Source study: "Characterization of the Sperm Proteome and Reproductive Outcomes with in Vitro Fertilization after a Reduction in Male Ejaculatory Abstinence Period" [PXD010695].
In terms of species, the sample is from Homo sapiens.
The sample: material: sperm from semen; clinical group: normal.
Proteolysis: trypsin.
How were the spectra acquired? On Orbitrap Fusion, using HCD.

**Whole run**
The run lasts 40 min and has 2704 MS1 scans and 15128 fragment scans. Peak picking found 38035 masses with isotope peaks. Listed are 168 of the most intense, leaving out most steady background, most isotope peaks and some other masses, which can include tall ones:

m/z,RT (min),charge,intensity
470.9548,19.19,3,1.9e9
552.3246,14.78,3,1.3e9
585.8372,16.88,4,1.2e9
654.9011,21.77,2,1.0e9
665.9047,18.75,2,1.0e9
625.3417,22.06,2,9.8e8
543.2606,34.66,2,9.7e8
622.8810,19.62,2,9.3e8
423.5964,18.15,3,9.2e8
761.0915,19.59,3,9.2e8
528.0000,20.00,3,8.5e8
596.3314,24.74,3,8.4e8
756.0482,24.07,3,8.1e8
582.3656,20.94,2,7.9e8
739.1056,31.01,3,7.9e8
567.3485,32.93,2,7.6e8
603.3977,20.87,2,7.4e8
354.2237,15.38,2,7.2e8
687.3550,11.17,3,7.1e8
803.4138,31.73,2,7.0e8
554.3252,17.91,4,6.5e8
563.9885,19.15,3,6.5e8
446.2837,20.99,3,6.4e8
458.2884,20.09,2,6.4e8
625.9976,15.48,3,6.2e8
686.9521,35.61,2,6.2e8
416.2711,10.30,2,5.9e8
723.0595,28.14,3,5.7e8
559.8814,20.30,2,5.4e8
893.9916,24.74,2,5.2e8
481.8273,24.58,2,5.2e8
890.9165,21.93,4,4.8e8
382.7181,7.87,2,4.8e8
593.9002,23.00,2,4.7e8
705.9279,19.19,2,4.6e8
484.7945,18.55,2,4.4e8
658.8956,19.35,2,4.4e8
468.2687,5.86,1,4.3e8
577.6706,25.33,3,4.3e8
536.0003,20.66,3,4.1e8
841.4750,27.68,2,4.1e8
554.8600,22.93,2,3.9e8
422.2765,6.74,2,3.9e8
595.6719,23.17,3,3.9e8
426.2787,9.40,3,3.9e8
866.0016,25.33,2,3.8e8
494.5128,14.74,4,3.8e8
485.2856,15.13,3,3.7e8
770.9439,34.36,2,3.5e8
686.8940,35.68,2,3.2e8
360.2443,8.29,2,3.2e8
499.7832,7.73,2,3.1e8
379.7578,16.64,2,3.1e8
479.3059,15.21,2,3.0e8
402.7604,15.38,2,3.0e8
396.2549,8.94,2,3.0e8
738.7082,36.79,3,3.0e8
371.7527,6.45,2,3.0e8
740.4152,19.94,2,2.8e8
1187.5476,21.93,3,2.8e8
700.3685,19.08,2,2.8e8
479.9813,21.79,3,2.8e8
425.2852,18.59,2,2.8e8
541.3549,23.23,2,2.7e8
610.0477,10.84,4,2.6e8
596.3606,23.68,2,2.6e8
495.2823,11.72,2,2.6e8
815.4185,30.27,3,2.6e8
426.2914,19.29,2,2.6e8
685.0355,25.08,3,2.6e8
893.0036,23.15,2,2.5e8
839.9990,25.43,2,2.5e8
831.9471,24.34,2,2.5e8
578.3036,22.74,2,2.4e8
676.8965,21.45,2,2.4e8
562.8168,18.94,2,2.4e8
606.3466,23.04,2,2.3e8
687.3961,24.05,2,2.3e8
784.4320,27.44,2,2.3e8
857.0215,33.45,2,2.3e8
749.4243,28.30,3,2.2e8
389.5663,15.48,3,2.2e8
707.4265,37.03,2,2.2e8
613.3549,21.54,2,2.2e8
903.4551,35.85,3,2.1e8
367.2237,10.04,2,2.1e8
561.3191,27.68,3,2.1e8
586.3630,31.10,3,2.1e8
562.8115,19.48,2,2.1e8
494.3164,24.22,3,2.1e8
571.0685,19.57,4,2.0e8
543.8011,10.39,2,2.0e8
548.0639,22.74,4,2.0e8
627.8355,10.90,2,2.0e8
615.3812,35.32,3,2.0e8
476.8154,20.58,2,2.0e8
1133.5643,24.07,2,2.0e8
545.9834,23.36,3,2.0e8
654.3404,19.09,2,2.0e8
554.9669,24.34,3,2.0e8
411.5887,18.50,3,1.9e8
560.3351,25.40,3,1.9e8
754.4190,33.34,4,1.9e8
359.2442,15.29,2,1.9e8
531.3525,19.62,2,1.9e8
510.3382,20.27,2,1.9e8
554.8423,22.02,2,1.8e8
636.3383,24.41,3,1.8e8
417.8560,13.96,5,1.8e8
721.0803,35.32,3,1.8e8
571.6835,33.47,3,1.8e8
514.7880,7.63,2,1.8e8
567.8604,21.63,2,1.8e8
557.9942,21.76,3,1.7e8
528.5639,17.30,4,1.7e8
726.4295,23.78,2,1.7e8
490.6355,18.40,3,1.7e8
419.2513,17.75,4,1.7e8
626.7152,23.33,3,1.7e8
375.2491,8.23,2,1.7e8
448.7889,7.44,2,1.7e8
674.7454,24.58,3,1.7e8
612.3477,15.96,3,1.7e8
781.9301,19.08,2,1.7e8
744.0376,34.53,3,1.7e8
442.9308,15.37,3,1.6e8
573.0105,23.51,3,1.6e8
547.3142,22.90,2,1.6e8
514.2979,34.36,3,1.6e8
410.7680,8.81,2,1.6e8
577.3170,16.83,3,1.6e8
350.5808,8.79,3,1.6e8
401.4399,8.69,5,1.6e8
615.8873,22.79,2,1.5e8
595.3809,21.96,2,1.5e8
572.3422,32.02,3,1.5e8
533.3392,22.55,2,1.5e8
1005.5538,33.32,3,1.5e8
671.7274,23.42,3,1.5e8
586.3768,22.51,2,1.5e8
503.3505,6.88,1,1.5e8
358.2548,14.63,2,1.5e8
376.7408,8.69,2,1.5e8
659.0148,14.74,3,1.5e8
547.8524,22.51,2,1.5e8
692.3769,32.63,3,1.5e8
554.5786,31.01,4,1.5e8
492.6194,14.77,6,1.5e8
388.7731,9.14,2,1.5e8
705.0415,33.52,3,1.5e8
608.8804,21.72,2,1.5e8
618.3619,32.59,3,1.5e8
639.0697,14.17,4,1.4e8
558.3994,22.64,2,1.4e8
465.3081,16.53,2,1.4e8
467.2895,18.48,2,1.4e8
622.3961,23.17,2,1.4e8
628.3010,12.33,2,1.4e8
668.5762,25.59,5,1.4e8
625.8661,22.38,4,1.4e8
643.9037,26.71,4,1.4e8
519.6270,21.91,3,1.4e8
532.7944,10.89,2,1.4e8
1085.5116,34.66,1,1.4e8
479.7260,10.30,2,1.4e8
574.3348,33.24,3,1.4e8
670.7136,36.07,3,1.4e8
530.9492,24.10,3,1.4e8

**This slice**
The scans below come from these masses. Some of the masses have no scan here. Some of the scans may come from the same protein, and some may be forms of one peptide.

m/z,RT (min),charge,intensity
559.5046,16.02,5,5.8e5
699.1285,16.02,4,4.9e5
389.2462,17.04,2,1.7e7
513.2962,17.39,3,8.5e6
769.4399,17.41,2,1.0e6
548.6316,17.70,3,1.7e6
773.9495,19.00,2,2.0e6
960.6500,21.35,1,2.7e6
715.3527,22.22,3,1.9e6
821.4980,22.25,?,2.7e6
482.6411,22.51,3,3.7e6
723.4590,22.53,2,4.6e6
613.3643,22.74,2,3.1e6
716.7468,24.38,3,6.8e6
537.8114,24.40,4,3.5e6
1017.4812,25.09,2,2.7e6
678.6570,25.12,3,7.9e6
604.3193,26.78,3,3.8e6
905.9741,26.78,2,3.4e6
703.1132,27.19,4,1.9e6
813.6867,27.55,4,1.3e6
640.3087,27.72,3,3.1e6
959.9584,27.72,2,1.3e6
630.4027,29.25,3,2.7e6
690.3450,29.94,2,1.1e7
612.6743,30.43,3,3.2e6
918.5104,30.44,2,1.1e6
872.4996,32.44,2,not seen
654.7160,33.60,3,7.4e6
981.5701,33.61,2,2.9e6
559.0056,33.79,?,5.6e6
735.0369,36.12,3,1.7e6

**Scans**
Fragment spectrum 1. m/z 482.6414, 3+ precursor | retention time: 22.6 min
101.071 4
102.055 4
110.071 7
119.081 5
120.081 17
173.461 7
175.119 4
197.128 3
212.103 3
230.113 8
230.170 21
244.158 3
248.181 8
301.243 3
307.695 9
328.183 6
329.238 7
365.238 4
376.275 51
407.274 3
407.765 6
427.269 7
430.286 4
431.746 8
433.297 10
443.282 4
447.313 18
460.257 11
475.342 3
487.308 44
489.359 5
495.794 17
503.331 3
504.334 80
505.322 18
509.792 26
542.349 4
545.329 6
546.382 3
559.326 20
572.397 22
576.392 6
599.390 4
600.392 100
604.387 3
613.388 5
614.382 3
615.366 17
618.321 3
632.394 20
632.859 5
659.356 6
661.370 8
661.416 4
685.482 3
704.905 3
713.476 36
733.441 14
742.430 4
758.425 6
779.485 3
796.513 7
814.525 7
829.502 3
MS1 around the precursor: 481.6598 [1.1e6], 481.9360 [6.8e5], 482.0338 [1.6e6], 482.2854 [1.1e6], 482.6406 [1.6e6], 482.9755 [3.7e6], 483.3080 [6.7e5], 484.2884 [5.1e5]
Fragment assignments: [(376.275, "y1"), (447.313, "y2"), (504.334, "y3"), (632.394, "y4"), (733.441, "y5"), (329.238, "b1"), (430.286, "b2"), (487.308, "b3"), (600.392, "b4"), (713.476, "b5"), (814.525, "b6"), (244.158, "y3-NH3++"), (614.382, "y4-H2O"), (615.366, "y4-NH3"), (829.502, "y6-NH3"), (796.513, "b6-H2O"), (301.243, "a1"), (572.397, "a4"), (685.482, "a5"), (212.103, "internal-TQ-H2O"), (230.113, "internal-TQ"), (101.071, "immonium Q"), (230.170, "intact tag")]
Assignment: (+229.16)-VTGIITQGAK(+229.16) (99%)
Looks chimeric with: (+229.16)-NVVAEC(+57.02)LGK(+229.16), 3+, precursor 483.28. Ions: y2 433.297, b2 443.282, b3 542.349, y3 546.382, b4 613.388, b5 742.430

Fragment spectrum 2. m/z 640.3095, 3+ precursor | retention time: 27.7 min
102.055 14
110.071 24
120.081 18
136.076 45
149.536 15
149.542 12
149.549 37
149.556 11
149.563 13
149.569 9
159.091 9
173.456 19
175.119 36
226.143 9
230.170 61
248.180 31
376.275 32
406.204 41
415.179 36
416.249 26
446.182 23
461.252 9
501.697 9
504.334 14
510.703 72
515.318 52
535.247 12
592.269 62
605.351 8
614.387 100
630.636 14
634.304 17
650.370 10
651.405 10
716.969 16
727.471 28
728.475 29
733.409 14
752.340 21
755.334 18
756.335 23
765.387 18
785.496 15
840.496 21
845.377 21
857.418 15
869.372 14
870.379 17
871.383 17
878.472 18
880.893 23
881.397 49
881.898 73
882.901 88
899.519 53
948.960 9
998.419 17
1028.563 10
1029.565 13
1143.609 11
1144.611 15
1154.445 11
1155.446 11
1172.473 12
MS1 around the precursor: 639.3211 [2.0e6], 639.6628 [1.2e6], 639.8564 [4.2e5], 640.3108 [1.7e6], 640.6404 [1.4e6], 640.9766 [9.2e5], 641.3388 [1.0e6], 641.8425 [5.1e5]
Fragment assignments: [(175.119, "y1"), (406.204, "y4"), (535.247, "y5"), (592.269, "y6"), (755.334, "y7"), (869.372, "y8"), (510.703, "y9++"), (752.340, "y14++"), (416.249, "b1"), (515.318, "b2"), (614.387, "b3"), (727.471, "b4"), (899.519, "b6"), (501.697, "y9-H2O++"), (634.304, "parent-H2O+++"), (102.055, "immonium E"), (136.076, "immonium Y"), (159.091, "immonium W"), (230.170, "intact tag")]
Assignment: (+229.16)-WVVIGDENYGEGSSR with a sodium ion in place of a proton (+21.982 Da); the site is not settled (90%)

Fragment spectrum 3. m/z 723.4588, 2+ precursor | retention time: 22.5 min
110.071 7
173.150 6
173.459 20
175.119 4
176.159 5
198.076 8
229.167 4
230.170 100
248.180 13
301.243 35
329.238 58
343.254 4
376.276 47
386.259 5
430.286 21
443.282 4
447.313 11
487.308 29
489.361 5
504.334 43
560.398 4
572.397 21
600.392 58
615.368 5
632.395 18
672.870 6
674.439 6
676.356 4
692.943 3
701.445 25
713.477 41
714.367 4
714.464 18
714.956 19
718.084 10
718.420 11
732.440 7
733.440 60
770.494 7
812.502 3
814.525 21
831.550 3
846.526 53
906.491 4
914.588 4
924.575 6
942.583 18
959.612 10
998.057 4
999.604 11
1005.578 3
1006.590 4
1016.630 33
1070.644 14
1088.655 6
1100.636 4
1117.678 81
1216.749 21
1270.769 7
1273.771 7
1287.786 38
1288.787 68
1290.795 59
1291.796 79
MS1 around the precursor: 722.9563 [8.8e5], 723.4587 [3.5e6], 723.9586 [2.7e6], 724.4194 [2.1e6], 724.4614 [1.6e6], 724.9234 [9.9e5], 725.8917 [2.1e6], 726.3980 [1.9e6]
The same neutral mass as scan 1, at another charge and at about the same time. Recurring here: scan 1's b4, b5, b6, y1, y2, y3, y4 and y5.
Fragment assignments: [(376.276, "y1"), (447.313, "y2"), (504.334, "y3"), (632.395, "y4"), (733.440, "y5"), (846.526, "y6"), (959.612, "y7"), (1016.630, "y8"), (1117.678, "y9"), (329.238, "b1"), (430.286, "b2"), (487.308, "b3"), (600.392, "b4"), (713.477, "b5"), (814.525, "b6"), (942.583, "b7"), (999.604, "b8"), (1070.644, "b9"), (615.368, "y4-NH3"), (924.575, "b7-H2O"), (301.243, "a1"), (572.397, "a4"), (914.588, "a7"), (230.170, "intact tag")]
Assignment: (+229.16)-VTGIITQGAK(+229.16) (99%)

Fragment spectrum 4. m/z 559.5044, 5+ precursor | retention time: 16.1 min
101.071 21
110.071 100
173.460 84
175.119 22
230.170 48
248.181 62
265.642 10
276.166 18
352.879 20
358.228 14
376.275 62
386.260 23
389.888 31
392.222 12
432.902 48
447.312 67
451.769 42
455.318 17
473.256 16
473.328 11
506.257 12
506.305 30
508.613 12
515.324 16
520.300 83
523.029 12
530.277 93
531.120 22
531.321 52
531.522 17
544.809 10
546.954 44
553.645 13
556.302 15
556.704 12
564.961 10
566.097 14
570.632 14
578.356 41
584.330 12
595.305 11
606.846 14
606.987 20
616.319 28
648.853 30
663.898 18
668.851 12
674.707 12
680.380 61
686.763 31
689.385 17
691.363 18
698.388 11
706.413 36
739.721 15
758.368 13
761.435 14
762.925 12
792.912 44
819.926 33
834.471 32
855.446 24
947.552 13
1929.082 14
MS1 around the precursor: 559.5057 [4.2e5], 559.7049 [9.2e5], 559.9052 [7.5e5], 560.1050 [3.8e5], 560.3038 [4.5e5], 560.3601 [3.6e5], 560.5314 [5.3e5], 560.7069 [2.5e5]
Fragment assignments: [(376.275, "y1"), (447.312, "y2"), (578.356, "y3"), (706.413, "y4"), (834.471, "y5"), (947.552, "y6"), (451.769, "b4++"), (520.300, "b5++"), (584.330, "b6++"), (389.888, "b6+++"), (648.853, "b7++"), (432.902, "b7+++"), (698.388, "b8++"), (508.613, "b9+++"), (819.926, "b10++"), (546.954, "b10+++"), (855.446, "b11++"), (570.632, "b11+++"), (616.319, "b12+++"), (689.385, "y4-NH3"), (691.363, "y10-NH3++"), (101.071, "immonium Q"), (110.071, "immonium H"), (230.170, "intact tag")]
Assignment: (+229.16)-ADK(+229.16)EHQEVQDAHIQQMAK(+229.16) (99%)

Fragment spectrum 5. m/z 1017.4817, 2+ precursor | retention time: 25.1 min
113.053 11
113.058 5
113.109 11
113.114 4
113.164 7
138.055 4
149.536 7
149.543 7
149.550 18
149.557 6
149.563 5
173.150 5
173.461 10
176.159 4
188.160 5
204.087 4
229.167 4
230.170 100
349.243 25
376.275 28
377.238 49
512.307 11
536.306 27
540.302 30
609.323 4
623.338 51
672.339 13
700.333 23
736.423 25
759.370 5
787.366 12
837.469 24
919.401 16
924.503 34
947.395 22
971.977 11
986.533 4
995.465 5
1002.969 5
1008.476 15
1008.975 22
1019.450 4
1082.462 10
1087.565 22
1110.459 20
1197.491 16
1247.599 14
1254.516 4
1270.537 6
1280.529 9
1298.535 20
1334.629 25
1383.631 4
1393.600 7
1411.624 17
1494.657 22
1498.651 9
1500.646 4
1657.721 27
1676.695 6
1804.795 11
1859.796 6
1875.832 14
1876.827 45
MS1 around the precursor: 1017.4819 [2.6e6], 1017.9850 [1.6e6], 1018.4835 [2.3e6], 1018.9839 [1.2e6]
Fragment assignments: [(376.275, "y1"), (536.306, "y2"), (623.338, "y3"), (736.423, "y4"), (837.469, "y5"), (924.503, "y6"), (1087.565, "y7"), (1247.599, "y8"), (1334.629, "y9"), (1494.657, "y10"), (1657.721, "y11"), (377.238, "b1"), (540.302, "b2"), (700.333, "b3"), (787.366, "b4"), (947.395, "b5"), (1110.459, "b6"), (1197.491, "b7"), (1298.535, "b8"), (1411.624, "b9"), (1498.651, "b10"), (1280.529, "b8-H2O"), (1393.600, "b9-H2O"), (349.243, "a1"), (512.307, "a2"), (672.339, "a3"), (759.370, "a4"), (919.401, "a5"), (1082.462, "a6"), (1270.537, "a8"), (1383.631, "a9"), (1008.476, "parent-H2O++"), (1008.975, "parent-NH3++"), (230.170, "intact tag")]
Assignment: (+229.16)-FYC(+57.02)SC(+57.02)YSTLSC(+57.02)K(+229.16) (99%)

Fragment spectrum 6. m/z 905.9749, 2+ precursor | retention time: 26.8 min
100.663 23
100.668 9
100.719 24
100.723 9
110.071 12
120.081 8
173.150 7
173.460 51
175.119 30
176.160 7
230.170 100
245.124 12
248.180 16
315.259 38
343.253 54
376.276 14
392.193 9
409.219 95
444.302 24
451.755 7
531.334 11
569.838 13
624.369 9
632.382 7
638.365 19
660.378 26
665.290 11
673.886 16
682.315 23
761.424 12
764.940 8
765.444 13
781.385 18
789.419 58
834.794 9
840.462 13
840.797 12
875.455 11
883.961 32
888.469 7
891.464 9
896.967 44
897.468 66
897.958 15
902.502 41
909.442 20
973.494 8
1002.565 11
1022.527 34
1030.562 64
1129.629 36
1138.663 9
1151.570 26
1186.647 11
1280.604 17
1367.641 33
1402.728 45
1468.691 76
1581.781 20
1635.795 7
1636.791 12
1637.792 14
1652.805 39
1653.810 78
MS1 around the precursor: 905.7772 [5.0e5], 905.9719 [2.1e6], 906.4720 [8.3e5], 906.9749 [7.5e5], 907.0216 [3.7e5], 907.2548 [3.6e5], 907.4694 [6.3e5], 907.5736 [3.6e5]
Fragment assignments: [(175.119, "y1"), (409.219, "y3"), (682.315, "y6"), (781.385, "y7"), (909.442, "y8"), (1022.527, "y9"), (1151.570, "y10"), (1280.604, "y11"), (1367.641, "y12"), (1468.691, "y13"), (343.253, "b1"), (444.302, "b2"), (531.334, "b3"), (660.378, "b4"), (789.419, "b5"), (902.502, "b6"), (1030.562, "b7"), (1129.629, "b8"), (1186.647, "b9"), (1402.728, "b11"), (245.124, "y2-NH3"), (392.193, "y3-NH3"), (665.290, "y6-NH3"), (315.259, "a1"), (632.382, "a4"), (761.424, "a5"), (1002.565, "a7"), (896.967, "parent-H2O++"), (120.081, "immonium F"), (230.170, "intact tag"), (897.468, "parent-H2O++ isotope")]
Assignment: (+229.16)-LTSEELQVGTDFSR (99%)

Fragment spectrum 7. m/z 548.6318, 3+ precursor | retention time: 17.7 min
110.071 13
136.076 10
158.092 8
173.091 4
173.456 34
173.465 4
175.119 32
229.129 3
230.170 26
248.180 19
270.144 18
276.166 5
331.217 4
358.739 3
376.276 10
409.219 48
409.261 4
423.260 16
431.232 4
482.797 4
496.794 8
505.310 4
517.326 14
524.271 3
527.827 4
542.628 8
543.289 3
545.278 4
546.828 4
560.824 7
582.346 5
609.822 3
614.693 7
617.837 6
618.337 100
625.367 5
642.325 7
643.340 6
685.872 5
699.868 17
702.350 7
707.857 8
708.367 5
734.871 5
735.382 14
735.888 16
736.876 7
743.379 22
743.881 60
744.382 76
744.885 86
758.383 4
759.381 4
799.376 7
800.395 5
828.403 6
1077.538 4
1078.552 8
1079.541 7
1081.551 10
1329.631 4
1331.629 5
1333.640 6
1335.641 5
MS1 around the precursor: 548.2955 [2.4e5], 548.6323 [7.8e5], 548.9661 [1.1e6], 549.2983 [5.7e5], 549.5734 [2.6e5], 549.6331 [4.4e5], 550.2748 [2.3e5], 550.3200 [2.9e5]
Fragment assignments: [(175.119, "y1"), (409.219, "y3"), (799.376, "y6"), (643.340, "y8++"), (358.739, "b2++"), (423.260, "b3++"), (496.794, "b4++"), (560.824, "b5++"), (618.337, "b6++"), (699.868, "b7++"), (735.382, "b8++"), (158.092, "y1-NH3"), (229.129, "y2-NH3"), (609.822, "b6-NH3++"), (331.217, "a1"), (542.628, "parent-H2O+++"), (136.076, "immonium Y"), (230.170, "intact tag"), (735.888, "b8++ isotope")]
Assignment: (+229.16)-EK(+229.16)EFQDYAR (99%)

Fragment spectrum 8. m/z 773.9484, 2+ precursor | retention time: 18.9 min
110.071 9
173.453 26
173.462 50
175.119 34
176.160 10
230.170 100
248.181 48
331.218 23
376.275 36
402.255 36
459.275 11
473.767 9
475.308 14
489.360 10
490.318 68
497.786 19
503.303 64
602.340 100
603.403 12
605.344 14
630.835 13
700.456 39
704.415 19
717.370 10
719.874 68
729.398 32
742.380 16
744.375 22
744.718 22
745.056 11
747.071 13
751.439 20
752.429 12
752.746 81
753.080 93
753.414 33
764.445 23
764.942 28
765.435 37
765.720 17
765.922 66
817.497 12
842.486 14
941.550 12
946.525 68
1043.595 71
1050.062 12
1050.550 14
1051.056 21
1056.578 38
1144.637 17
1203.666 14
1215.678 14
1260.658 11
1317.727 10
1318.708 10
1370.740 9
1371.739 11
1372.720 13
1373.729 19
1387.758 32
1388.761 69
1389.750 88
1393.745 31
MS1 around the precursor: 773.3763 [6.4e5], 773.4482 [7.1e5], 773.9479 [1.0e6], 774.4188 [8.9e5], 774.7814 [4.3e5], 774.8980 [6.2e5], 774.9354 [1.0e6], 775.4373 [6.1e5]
Fragment assignments: [(376.275, "y1"), (490.318, "y2"), (605.344, "y3"), (704.415, "y4"), (817.497, "y5"), (1043.595, "y7"), (1144.637, "y8"), (1215.678, "y9"), (331.218, "b1"), (402.255, "b2"), (503.303, "b3"), (729.398, "b5"), (842.486, "b6"), (941.550, "b7"), (1056.578, "b8"), (475.308, "a3"), (764.445, "parent-H2O++"), (230.170, "intact tag"), (764.942, "parent-H2O++ isotope")]
Assignment: (+229.16)-TATPEIVDNK(+229.16) at M+1 (90%)

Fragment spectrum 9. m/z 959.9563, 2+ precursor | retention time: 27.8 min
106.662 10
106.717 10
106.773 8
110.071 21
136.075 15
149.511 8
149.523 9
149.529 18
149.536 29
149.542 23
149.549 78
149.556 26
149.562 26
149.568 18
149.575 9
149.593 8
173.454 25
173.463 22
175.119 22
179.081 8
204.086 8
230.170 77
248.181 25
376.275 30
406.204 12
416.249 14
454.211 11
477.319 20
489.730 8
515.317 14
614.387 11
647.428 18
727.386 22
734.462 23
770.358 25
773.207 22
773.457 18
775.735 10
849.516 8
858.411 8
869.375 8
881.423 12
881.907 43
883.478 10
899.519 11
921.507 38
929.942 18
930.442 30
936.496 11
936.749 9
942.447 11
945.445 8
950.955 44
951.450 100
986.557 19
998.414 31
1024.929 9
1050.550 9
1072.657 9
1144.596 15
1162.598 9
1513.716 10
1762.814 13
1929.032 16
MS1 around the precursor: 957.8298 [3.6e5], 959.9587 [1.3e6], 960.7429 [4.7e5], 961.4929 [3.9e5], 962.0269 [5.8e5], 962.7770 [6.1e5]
The same neutral mass as scan 2, at another charge and at about the same time. A modification may sit on another residue here, which would move the fragments between the two sites. The peaks in common include that scan's b1, b2, b3, y1, y4 and y8.
Fragment assignments: [(175.119, "y1"), (406.204, "y4"), (869.375, "y8"), (998.414, "y9"), (416.249, "b1"), (515.317, "b2"), (614.387, "b3"), (921.507, "b6"), (1050.550, "b7"), (1513.716, "b11"), (950.955, "parent-H2O++"), (951.450, "parent-NH3++"), (136.075, "immonium Y"), (230.170, "intact tag")]
Assignment: (+229.16)-WVVIGDENYGEGSSR, carrying a sodium ion in place of a proton (+21.982 Da) at an undetermined site (90%)

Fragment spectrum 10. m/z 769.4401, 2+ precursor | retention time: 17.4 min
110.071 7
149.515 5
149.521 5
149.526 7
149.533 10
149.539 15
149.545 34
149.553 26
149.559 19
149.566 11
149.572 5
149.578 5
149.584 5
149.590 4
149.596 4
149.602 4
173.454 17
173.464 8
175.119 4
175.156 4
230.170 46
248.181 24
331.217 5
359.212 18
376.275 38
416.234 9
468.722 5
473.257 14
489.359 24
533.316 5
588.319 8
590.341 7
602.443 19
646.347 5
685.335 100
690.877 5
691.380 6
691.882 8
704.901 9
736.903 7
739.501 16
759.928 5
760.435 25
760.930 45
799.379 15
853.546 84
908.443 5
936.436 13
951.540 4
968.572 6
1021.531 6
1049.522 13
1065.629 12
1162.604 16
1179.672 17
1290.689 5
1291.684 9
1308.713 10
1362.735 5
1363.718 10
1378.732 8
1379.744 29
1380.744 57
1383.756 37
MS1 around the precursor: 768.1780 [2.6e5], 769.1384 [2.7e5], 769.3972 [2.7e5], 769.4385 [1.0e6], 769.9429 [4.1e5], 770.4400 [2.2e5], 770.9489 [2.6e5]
Fragment assignments: [(376.275, "y1"), (489.359, "y2"), (602.443, "y3"), (739.501, "y4"), (853.546, "y5"), (968.572, "y6"), (1065.629, "y7"), (533.316, "y7++"), (1179.672, "y9"), (590.341, "y9++"), (359.212, "b1"), (416.234, "b2"), (473.257, "b3"), (685.335, "b5"), (799.379, "b6"), (936.436, "b7"), (468.722, "b7++"), (1049.522, "b8"), (1162.604, "b9"), (951.540, "y6-NH3"), (331.217, "a1"), (908.443, "a7"), (1021.531, "a8"), (760.435, "parent-H2O++"), (760.930, "parent-NH3++"), (110.071, "immonium H"), (230.170, "intact tag")]
Assignment: (+229.16)-EGGPN(+0.98)NHLLK(+229.16) (99%)

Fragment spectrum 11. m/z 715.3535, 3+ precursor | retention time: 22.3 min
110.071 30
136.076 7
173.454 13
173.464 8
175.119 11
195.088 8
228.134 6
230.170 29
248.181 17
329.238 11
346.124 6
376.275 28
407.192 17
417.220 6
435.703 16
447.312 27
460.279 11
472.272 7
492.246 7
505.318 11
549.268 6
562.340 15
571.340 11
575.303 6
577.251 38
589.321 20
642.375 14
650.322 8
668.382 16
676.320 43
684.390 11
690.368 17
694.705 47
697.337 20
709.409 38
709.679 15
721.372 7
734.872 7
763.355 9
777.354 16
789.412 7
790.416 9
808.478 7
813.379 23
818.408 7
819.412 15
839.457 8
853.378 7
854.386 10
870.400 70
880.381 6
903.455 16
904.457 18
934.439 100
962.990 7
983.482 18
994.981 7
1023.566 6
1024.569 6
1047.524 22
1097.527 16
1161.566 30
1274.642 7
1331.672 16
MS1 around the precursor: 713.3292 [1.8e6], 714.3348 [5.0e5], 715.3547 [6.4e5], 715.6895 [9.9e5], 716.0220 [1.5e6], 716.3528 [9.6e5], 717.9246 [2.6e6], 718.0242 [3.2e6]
Fragment assignments: [(175.119, "y1"), (417.220, "y3"), (577.251, "y4"), (676.320, "y5"), (813.379, "y6"), (407.192, "y6++"), (870.400, "y7"), (435.703, "y7++"), (983.482, "y8"), (492.246, "y8++"), (1097.527, "y9"), (549.268, "y9++"), (329.238, "b1"), (460.279, "b2"), (589.321, "b3"), (690.368, "b4"), (819.412, "b5"), (934.439, "b6"), (1047.524, "b7"), (1161.566, "b8"), (1274.642, "b9"), (1331.672, "b10"), (734.872, "b11++"), (853.378, "y7-NH3"), (709.679, "parent-NH3+++"), (195.088, "internal-GH"), (228.134, "internal-LN"), (346.124, "internal-TED"), (110.071, "immonium H"), (230.170, "intact tag")]
Assignment: (+229.16)-VMETEDLNLGHVC(+57.02)QNR (99%)

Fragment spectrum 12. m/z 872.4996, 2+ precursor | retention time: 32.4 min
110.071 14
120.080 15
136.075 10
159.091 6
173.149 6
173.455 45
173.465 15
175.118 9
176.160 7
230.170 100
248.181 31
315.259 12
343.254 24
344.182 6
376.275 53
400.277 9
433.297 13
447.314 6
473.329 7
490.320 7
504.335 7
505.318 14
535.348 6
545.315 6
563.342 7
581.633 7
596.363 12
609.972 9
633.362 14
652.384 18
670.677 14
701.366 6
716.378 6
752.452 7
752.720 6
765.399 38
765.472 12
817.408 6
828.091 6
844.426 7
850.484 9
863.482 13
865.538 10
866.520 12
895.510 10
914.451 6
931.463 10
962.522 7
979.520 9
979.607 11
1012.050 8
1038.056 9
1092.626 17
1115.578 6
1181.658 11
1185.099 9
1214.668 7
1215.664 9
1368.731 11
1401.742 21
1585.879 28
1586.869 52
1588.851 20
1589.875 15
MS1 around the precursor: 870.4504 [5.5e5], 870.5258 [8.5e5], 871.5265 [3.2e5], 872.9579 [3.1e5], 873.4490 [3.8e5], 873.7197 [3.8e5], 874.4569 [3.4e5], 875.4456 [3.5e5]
Fragment assignments: [(376.275, "y1"), (505.318, "y2"), (652.384, "y3"), (765.472, "y4"), (866.520, "y5"), (979.607, "y6"), (1181.658, "y8"), (1401.742, "y10"), (701.366, "y10++"), (343.254, "b1"), (400.277, "b2"), (563.342, "b3"), (765.399, "b5"), (979.520, "b7"), (1092.626, "b8"), (1368.731, "b10"), (315.259, "a1"), (535.348, "a3"), (863.482, "parent-H2O++"), (120.080, "immonium F"), (136.075, "immonium Y"), (230.170, "intact tag")]
Assignment: (+229.16)-LGYSDITIFEK(+229.16) (99%)

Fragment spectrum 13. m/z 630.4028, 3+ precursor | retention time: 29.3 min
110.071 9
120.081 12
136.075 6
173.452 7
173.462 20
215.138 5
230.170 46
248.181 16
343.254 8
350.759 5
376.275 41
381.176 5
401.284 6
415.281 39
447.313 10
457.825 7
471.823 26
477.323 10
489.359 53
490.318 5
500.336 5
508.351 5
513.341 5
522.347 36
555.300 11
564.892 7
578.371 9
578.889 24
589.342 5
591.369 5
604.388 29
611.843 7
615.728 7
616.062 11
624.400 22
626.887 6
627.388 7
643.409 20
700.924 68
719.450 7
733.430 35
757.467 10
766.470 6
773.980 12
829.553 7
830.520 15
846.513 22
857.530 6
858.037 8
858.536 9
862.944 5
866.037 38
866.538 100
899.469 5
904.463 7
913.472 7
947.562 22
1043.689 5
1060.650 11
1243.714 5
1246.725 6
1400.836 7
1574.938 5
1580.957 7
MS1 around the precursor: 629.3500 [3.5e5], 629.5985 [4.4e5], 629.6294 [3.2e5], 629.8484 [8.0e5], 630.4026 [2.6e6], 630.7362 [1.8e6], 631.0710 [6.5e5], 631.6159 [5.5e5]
Fragment assignments: [(376.275, "y1"), (489.359, "y2"), (604.388, "y3"), (733.430, "y4"), (846.513, "y5"), (947.562, "y6"), (1060.650, "y7"), (773.980, "y9++"), (343.254, "b1"), (350.759, "b2++"), (829.553, "b3"), (415.281, "b3++"), (471.823, "b4++"), (1043.689, "b5"), (522.347, "b5++"), (578.889, "b6++"), (643.409, "b7++"), (1400.836, "b8"), (700.924, "b8++"), (757.467, "b9++"), (513.341, "b5-H2O++"), (624.400, "parent-H2O+++"), (215.138, "internal-LT"), (230.170, "intact tag")]
Assignment: (+229.16)-LK(+229.16)ELTLEDLK(+229.16) (99%)

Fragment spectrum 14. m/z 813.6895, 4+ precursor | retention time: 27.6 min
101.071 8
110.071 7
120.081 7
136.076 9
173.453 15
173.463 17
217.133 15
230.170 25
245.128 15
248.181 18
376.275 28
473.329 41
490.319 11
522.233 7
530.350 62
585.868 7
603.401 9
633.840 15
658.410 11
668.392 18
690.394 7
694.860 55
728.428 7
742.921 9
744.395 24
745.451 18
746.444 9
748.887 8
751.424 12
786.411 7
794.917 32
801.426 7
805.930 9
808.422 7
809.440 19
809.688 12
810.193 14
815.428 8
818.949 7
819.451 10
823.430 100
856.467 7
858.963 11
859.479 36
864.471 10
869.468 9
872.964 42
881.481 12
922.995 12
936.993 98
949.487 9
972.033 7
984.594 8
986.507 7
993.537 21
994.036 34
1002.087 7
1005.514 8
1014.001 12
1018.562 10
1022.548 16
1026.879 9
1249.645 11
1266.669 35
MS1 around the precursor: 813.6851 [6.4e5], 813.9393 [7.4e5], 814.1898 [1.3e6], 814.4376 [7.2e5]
Fragment assignments: [(376.275, "y1"), (473.329, "y2"), (530.350, "y3"), (658.410, "y4"), (859.479, "y6"), (1022.548, "y7"), (1266.669, "y9"), (633.840, "y9++"), (694.860, "b11++"), (744.395, "b12++"), (794.917, "b13++"), (823.430, "b14++"), (872.964, "b15++"), (936.993, "b16++"), (993.537, "b17++"), (1005.514, "y7-NH3"), (1249.645, "y9-NH3"), (786.411, "b13-NH3++"), (217.133, "internal-PF-CO"), (245.128, "internal-PF"), (522.233, "internal-PFYN"), (101.071, "immonium Q"), (120.081, "immonium F"), (136.076, "immonium Y"), (230.170, "intact tag"), (994.036, "b17++ isotope")]
Assignment: (+229.16)-GGLRPSYQANDVTGVQLPFYNSQGPK(+229.16) (99%)

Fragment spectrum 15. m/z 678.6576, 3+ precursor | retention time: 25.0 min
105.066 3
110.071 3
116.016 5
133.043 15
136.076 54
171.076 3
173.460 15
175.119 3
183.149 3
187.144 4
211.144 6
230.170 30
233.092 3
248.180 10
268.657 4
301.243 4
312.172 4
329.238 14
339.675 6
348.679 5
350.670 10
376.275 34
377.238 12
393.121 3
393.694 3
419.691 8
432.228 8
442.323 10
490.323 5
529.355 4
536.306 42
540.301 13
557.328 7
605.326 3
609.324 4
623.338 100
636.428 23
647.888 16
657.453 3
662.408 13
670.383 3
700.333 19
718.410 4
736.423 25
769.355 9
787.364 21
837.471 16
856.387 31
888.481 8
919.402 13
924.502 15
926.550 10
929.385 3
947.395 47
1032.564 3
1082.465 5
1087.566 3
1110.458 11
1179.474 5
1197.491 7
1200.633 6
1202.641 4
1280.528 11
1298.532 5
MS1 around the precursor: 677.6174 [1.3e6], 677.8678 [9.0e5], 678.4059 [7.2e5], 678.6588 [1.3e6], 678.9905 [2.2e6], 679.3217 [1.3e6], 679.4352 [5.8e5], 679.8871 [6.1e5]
The same neutral mass as scan 5, in a different charge state and at about the same time. Recurring here: scan 5's b8, y1, y2, y3, y4, y5, y6 and y7.
Fragment assignments: [(376.275, "y1"), (536.306, "y2"), (268.657, "y2++"), (623.338, "y3"), (312.172, "y3++"), (736.423, "y4"), (837.471, "y5"), (924.502, "y6"), (1087.566, "y7"), (377.238, "b1"), (540.301, "b2"), (700.333, "b3"), (787.364, "b4"), (947.395, "b5"), (1110.458, "b6"), (1197.491, "b7"), (1298.532, "b8"), (605.326, "y3-H2O"), (718.410, "y4-H2O"), (769.355, "b4-H2O"), (929.385, "b5-H2O"), (1179.474, "b7-H2O"), (1280.528, "b8-H2O"), (919.402, "a5"), (1082.465, "a6"), (133.043, "immonium C(cam)"), (136.076, "immonium Y"), (230.170, "intact tag")]
Assignment: (+229.16)-FYC(+57.02)SC(+57.02)YSTLSC(+57.02)K(+229.16) (99%)

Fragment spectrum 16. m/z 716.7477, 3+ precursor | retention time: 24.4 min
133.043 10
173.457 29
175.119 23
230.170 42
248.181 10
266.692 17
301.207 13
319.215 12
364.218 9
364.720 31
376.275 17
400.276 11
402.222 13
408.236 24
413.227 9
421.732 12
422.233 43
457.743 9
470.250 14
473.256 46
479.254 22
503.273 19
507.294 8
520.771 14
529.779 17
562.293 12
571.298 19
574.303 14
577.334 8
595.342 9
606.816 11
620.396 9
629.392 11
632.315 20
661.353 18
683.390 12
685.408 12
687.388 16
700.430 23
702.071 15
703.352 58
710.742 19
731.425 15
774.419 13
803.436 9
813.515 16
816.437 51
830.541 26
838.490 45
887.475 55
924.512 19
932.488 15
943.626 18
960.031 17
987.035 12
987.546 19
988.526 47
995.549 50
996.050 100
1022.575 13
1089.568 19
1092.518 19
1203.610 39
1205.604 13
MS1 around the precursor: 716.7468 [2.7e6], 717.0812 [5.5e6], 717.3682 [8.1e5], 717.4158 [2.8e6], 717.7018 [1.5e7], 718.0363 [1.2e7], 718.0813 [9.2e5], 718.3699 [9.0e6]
Fragment assignments: [(175.119, "y1"), (266.692, "y2++"), (830.541, "y5"), (943.626, "y6"), (731.425, "y11++"), (838.490, "y13++"), (924.512, "y15++"), (301.207, "b1"), (473.256, "b3"), (574.303, "b4"), (687.388, "b5"), (774.419, "b6"), (932.488, "b8"), (1092.518, "b9"), (1205.604, "b10"), (629.392, "y3-NH3"), (700.430, "y4-NH3"), (813.515, "y5-NH3"), (710.742, "parent-H2O+++"), (133.043, "immonium C(cam)"), (230.170, "intact tag")]
Assignment: (+229.16)-AGDTLSGTC(+57.02)LLIANK(+229.16)R (99%)

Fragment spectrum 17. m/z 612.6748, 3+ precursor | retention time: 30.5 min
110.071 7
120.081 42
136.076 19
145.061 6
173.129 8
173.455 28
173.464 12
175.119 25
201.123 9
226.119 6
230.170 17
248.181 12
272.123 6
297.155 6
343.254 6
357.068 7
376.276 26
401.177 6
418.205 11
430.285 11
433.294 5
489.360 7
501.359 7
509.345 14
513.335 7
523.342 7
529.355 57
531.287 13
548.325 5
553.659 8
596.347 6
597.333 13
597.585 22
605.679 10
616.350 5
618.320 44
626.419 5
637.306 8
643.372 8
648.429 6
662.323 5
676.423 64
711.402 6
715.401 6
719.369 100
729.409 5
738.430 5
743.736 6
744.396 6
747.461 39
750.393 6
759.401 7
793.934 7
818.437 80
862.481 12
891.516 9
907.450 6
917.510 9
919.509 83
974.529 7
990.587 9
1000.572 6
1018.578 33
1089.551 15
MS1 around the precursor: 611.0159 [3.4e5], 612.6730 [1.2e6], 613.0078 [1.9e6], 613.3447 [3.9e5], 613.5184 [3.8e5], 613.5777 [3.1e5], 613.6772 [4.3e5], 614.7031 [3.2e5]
Fragment assignments: [(175.119, "y1"), (418.205, "y3"), (531.287, "y4"), (618.320, "y5"), (719.369, "y6"), (818.437, "y7"), (917.510, "y8"), (974.529, "y9"), (1089.551, "y10"), (343.254, "b1"), (430.285, "b2"), (529.355, "b3"), (676.423, "b4"), (747.461, "b5"), (862.481, "b6"), (919.509, "b7"), (1018.578, "b8"), (401.177, "y3-NH3"), (1000.572, "b8-H2O"), (501.359, "a3"), (648.429, "a4"), (891.516, "a7"), (990.587, "a8"), (173.129, "internal-VT-CO"), (201.123, "internal-VT"), (272.123, "internal-N(+0.98)GV"), (120.081, "immonium F"), (230.170, "intact tag")]
Assignment: (+229.16)-LSVFAN(+0.98)GVVTSIQDR (99%)

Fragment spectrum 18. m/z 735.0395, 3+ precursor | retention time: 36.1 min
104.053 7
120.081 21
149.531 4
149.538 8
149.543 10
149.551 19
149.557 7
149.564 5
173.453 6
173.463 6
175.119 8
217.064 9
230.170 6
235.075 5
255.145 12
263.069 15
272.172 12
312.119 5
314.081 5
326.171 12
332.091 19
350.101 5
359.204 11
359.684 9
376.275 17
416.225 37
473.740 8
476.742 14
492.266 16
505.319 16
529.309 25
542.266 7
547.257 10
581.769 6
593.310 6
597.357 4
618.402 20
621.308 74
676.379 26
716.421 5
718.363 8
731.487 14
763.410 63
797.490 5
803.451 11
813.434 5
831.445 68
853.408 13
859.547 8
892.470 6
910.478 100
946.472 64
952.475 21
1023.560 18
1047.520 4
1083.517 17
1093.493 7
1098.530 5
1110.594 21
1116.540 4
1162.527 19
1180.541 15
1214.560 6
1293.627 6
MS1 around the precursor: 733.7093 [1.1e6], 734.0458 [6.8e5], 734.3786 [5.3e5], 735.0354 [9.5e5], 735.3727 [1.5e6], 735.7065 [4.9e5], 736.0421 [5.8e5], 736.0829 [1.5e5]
Fragment assignments: [(175.119, "y1"), (272.172, "y2"), (359.204, "y3"), (416.225, "y4"), (529.309, "y5"), (676.379, "y6"), (763.410, "y7"), (910.478, "y8"), (1023.560, "y9"), (1110.594, "y10"), (492.266, "b2"), (621.308, "b3"), (718.363, "b4"), (831.445, "b5"), (946.472, "b6"), (1180.541, "b8"), (1293.627, "b9"), (255.145, "y2-NH3"), (892.470, "y8-H2O"), (813.434, "b5-H2O"), (1116.540, "b8-CH4SO"), (1162.527, "b8-H2O"), (593.310, "a3"), (803.451, "a5"), (217.064, "internal-M(+15.99)S-H2O"), (235.075, "internal-M(+15.99)S"), (263.069, "internal-DM(+15.99)"), (326.171, "internal-PLD"), (332.091, "internal-DM(+15.99)S-H2O"), (350.101, "internal-DM(+15.99)S"), (104.053, "immonium M"), (120.081, "immonium F"), (230.170, "intact tag")]
Assignment: (+229.16)-FDEPLDM(+15.99)SLFSFIGSPR (99%)

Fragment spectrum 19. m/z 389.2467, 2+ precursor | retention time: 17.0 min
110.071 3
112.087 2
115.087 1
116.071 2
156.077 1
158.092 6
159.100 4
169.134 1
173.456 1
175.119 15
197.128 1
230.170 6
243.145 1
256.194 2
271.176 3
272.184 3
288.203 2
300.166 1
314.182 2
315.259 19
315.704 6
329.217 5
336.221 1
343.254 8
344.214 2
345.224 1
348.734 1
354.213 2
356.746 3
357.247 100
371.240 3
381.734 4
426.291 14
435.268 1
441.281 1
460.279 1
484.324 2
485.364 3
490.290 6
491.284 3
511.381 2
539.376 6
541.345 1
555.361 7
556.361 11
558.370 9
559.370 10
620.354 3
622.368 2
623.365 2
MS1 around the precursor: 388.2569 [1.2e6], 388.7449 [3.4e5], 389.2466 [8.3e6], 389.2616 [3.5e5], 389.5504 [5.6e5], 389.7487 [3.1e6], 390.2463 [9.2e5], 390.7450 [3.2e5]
Fragment assignments: nothing assigned
Assignment: unassigned

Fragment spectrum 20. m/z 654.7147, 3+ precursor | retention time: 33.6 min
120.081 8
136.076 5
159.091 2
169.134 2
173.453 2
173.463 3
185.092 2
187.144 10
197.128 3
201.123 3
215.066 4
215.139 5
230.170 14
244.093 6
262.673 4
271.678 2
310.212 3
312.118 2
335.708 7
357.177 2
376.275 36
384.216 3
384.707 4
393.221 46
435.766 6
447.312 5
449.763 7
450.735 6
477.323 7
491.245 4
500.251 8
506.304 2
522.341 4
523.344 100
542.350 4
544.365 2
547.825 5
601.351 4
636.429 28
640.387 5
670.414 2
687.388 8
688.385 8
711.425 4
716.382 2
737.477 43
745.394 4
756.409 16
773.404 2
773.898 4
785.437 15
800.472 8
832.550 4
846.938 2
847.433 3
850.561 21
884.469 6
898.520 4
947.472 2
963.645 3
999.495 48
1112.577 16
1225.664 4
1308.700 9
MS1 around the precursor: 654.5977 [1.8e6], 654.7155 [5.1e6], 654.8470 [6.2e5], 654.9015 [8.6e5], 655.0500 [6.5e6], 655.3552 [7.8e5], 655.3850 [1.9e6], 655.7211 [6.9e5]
Fragment assignments: [(376.275, "y1"), (523.344, "y2"), (636.429, "y3"), (737.477, "y4"), (850.561, "y5"), (963.645, "y6"), (215.066, "b2"), (312.118, "b3"), (756.409, "b5"), (884.469, "b6"), (999.495, "b7"), (500.251, "b7++"), (1112.577, "b8"), (1225.664, "b9"), (832.550, "y5-H2O"), (491.245, "b7-H2O++"), (1308.700, "b10-H2O"), (185.092, "internal-PS"), (187.144, "internal-LT-CO"), (197.128, "internal-LT-H2O"), (215.139, "internal-LT"), (244.093, "internal-QD"), (357.177, "internal-QDI"), (542.350, "internal-PSK(+229.16)"), (601.351, "internal-K(+229.16)QD"), (688.385, "internal-SK(+229.16)QD"), (785.437, "internal-PSK(+229.16)QD"), (898.520, "internal-PSK(+229.16)QDI"), (120.081, "immonium F"), (230.170, "intact tag")]
Assignment: (+42.01)-GDPSK(+229.16)QDILTIFK(+229.16) (99%)

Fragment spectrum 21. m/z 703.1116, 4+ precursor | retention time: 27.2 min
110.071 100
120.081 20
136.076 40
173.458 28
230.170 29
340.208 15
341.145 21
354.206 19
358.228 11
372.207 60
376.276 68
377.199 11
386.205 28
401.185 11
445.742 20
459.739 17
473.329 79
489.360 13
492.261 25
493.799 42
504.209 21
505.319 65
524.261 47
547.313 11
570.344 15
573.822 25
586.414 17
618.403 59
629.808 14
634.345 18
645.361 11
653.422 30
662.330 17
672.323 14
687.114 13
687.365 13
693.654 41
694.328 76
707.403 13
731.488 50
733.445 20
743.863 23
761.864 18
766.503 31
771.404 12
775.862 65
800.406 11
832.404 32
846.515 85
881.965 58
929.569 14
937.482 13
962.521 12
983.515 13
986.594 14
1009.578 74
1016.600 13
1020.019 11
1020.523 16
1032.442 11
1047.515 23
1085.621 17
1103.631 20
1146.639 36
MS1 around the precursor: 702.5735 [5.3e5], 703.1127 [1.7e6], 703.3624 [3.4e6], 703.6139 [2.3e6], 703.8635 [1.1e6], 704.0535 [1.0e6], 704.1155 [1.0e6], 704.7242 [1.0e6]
Fragment assignments: [(376.276, "y1"), (505.319, "y2"), (618.403, "y3"), (731.488, "y4"), (846.515, "y5"), (1009.578, "y6"), (1146.639, "y7"), (573.822, "y7++"), (881.965, "y12++"), (1020.019, "y14++"), (547.313, "b3"), (634.345, "b4"), (771.404, "b5"), (386.205, "b5++"), (459.739, "b6++"), (1047.515, "b7"), (524.261, "b7++"), (629.808, "b9++"), (694.328, "b10++"), (775.862, "b11++"), (832.404, "b12++"), (693.654, "b15+++"), (937.482, "y13-H2O++"), (570.344, "b4-CH4SO"), (707.403, "b5-CH4SO"), (377.199, "b5-H2O++"), (983.515, "b7-CH4SO"), (687.114, "parent-CH4SO++++"), (341.145, "internal-EPN"), (504.209, "internal-PNEY"), (110.071, "immonium H"), (120.081, "immonium F"), (136.076, "immonium Y"), (230.170, "intact tag"), (687.365, "parent-CH4SO++++ isotope"), (1020.523, "y14++ isotope")]
Assignment: (+229.16)-VAM(+15.99)SHFEPNEYIHYDLLEK(+229.16) (99%)

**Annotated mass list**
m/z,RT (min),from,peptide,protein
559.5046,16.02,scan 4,(+229.16)-ADK(+229.16)EHQEVQDAHIQQMAK(+229.16),CFAP210
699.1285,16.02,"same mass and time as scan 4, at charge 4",(+229.16)-ADK(+229.16)EHQEVQDAHIQQMAK(+229.16),CFAP210
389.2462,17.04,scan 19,unassigned,-
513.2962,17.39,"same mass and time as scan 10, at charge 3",(+229.16)-EGGPN(+0.98)NHLLK(+229.16),CPE
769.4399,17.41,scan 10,(+229.16)-EGGPN(+0.98)NHLLK(+229.16),CPE
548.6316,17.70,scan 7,(+229.16)-EK(+229.16)EFQDYAR,CFAP210
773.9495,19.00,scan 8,(+229.16)-TATPEIVDNK(+229.16) at M+1,-
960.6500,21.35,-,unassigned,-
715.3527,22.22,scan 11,(+229.16)-VMETEDLNLGHVC(+57.02)QNR,SPATA31H1
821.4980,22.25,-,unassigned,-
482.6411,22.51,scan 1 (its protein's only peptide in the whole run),(+229.16)-VTGIITQGAK(+229.16),EDIL3 (rests on one peptide)
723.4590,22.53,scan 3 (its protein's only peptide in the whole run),(+229.16)-VTGIITQGAK(+229.16),EDIL3 (rests on one peptide)
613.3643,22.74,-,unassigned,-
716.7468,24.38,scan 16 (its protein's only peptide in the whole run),(+229.16)-AGDTLSGTC(+57.02)LLIANK(+229.16)R,CARM1 (rests on one peptide)
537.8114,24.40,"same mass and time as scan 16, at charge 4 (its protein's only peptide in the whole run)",(+229.16)-AGDTLSGTC(+57.02)LLIANK(+229.16)R,CARM1 (rests on one peptide)
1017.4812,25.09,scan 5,(+229.16)-FYC(+57.02)SC(+57.02)YSTLSC(+57.02)K(+229.16),SPAM1
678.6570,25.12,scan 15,(+229.16)-FYC(+57.02)SC(+57.02)YSTLSC(+57.02)K(+229.16),SPAM1
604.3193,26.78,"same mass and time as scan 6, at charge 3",(+229.16)-LTSEELQVGTDFSR,SPATA31H1
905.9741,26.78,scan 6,(+229.16)-LTSEELQVGTDFSR,SPATA31H1
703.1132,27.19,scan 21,(+229.16)-VAM(+15.99)SHFEPNEYIHYDLLEK(+229.16),ACO2
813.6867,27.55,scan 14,(+229.16)-GGLRPSYQANDVTGVQLPFYNSQGPK(+229.16),CFAP210
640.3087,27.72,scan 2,"(+229.16)-WVVIGDENYGEGSSR, carrying a sodium ion in place of a proton (+21.982 Da) at an undetermined site",ACO2
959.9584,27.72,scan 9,(+229.16)-WVVIGDENYGEGSSR + a sodium ion in place of a proton (+21.982 Da) (site open),ACO2
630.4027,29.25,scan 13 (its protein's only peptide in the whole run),(+229.16)-LK(+229.16)ELTLEDLK(+229.16),CD14 (rests on one peptide)
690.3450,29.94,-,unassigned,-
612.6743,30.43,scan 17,(+229.16)-LSVFAN(+0.98)GVVTSIQDR,ARFGAP3
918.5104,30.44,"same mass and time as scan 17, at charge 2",(+229.16)-LSVFAN(+0.98)GVVTSIQDR,ARFGAP3
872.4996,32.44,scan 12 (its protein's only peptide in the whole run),(+229.16)-LGYSDITIFEK(+229.16),DPYD (rests on one peptide)
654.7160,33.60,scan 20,(+42.01)-GDPSK(+229.16)QDILTIFK(+229.16),ARFGAP3
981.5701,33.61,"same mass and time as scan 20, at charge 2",(+42.01)-GDPSK(+229.16)QDILTIFK(+229.16),ARFGAP3
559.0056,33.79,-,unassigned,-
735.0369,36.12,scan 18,(+229.16)-FDEPLDM(+15.99)SLFSFIGSPR,SPAM1

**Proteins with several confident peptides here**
- Scans 2, 9 and 21: 2 peptides of Aconitate hydratase, mitochondrial (ACO2, Q99798). These scans cover residues 32-50 and 657-671 of its 780 residues.
- Scans 4, 7 and 14: 3 peptides of Cilia- and flagella- associated protein 210 (CFAP210, Q0VFZ6). These scans cover residues 424-441, 468-476 and 513-538 of its 552 residues.
- Scans 5, 15 and 18: 2 peptides of Hyaluronidase PH-20 (SPAM1, P38567). These scans cover residues 64-80 and 433-444 of its 509 residues.
- Scans 6 and 11: 2 peptides of Spermatogenesis-associated protein 31H1 (SPATA31H1, Q68DN1). These scans cover residues 697-712 and 717-730 of its 1984 residues.
- Scans 17 and 20: 2 peptides of ADP-ribosylation factor GTPase-activating protein 3 (ARFGAP3, Q9NP61). These scans cover residues 2-14 and 499-513 of its 516 residues.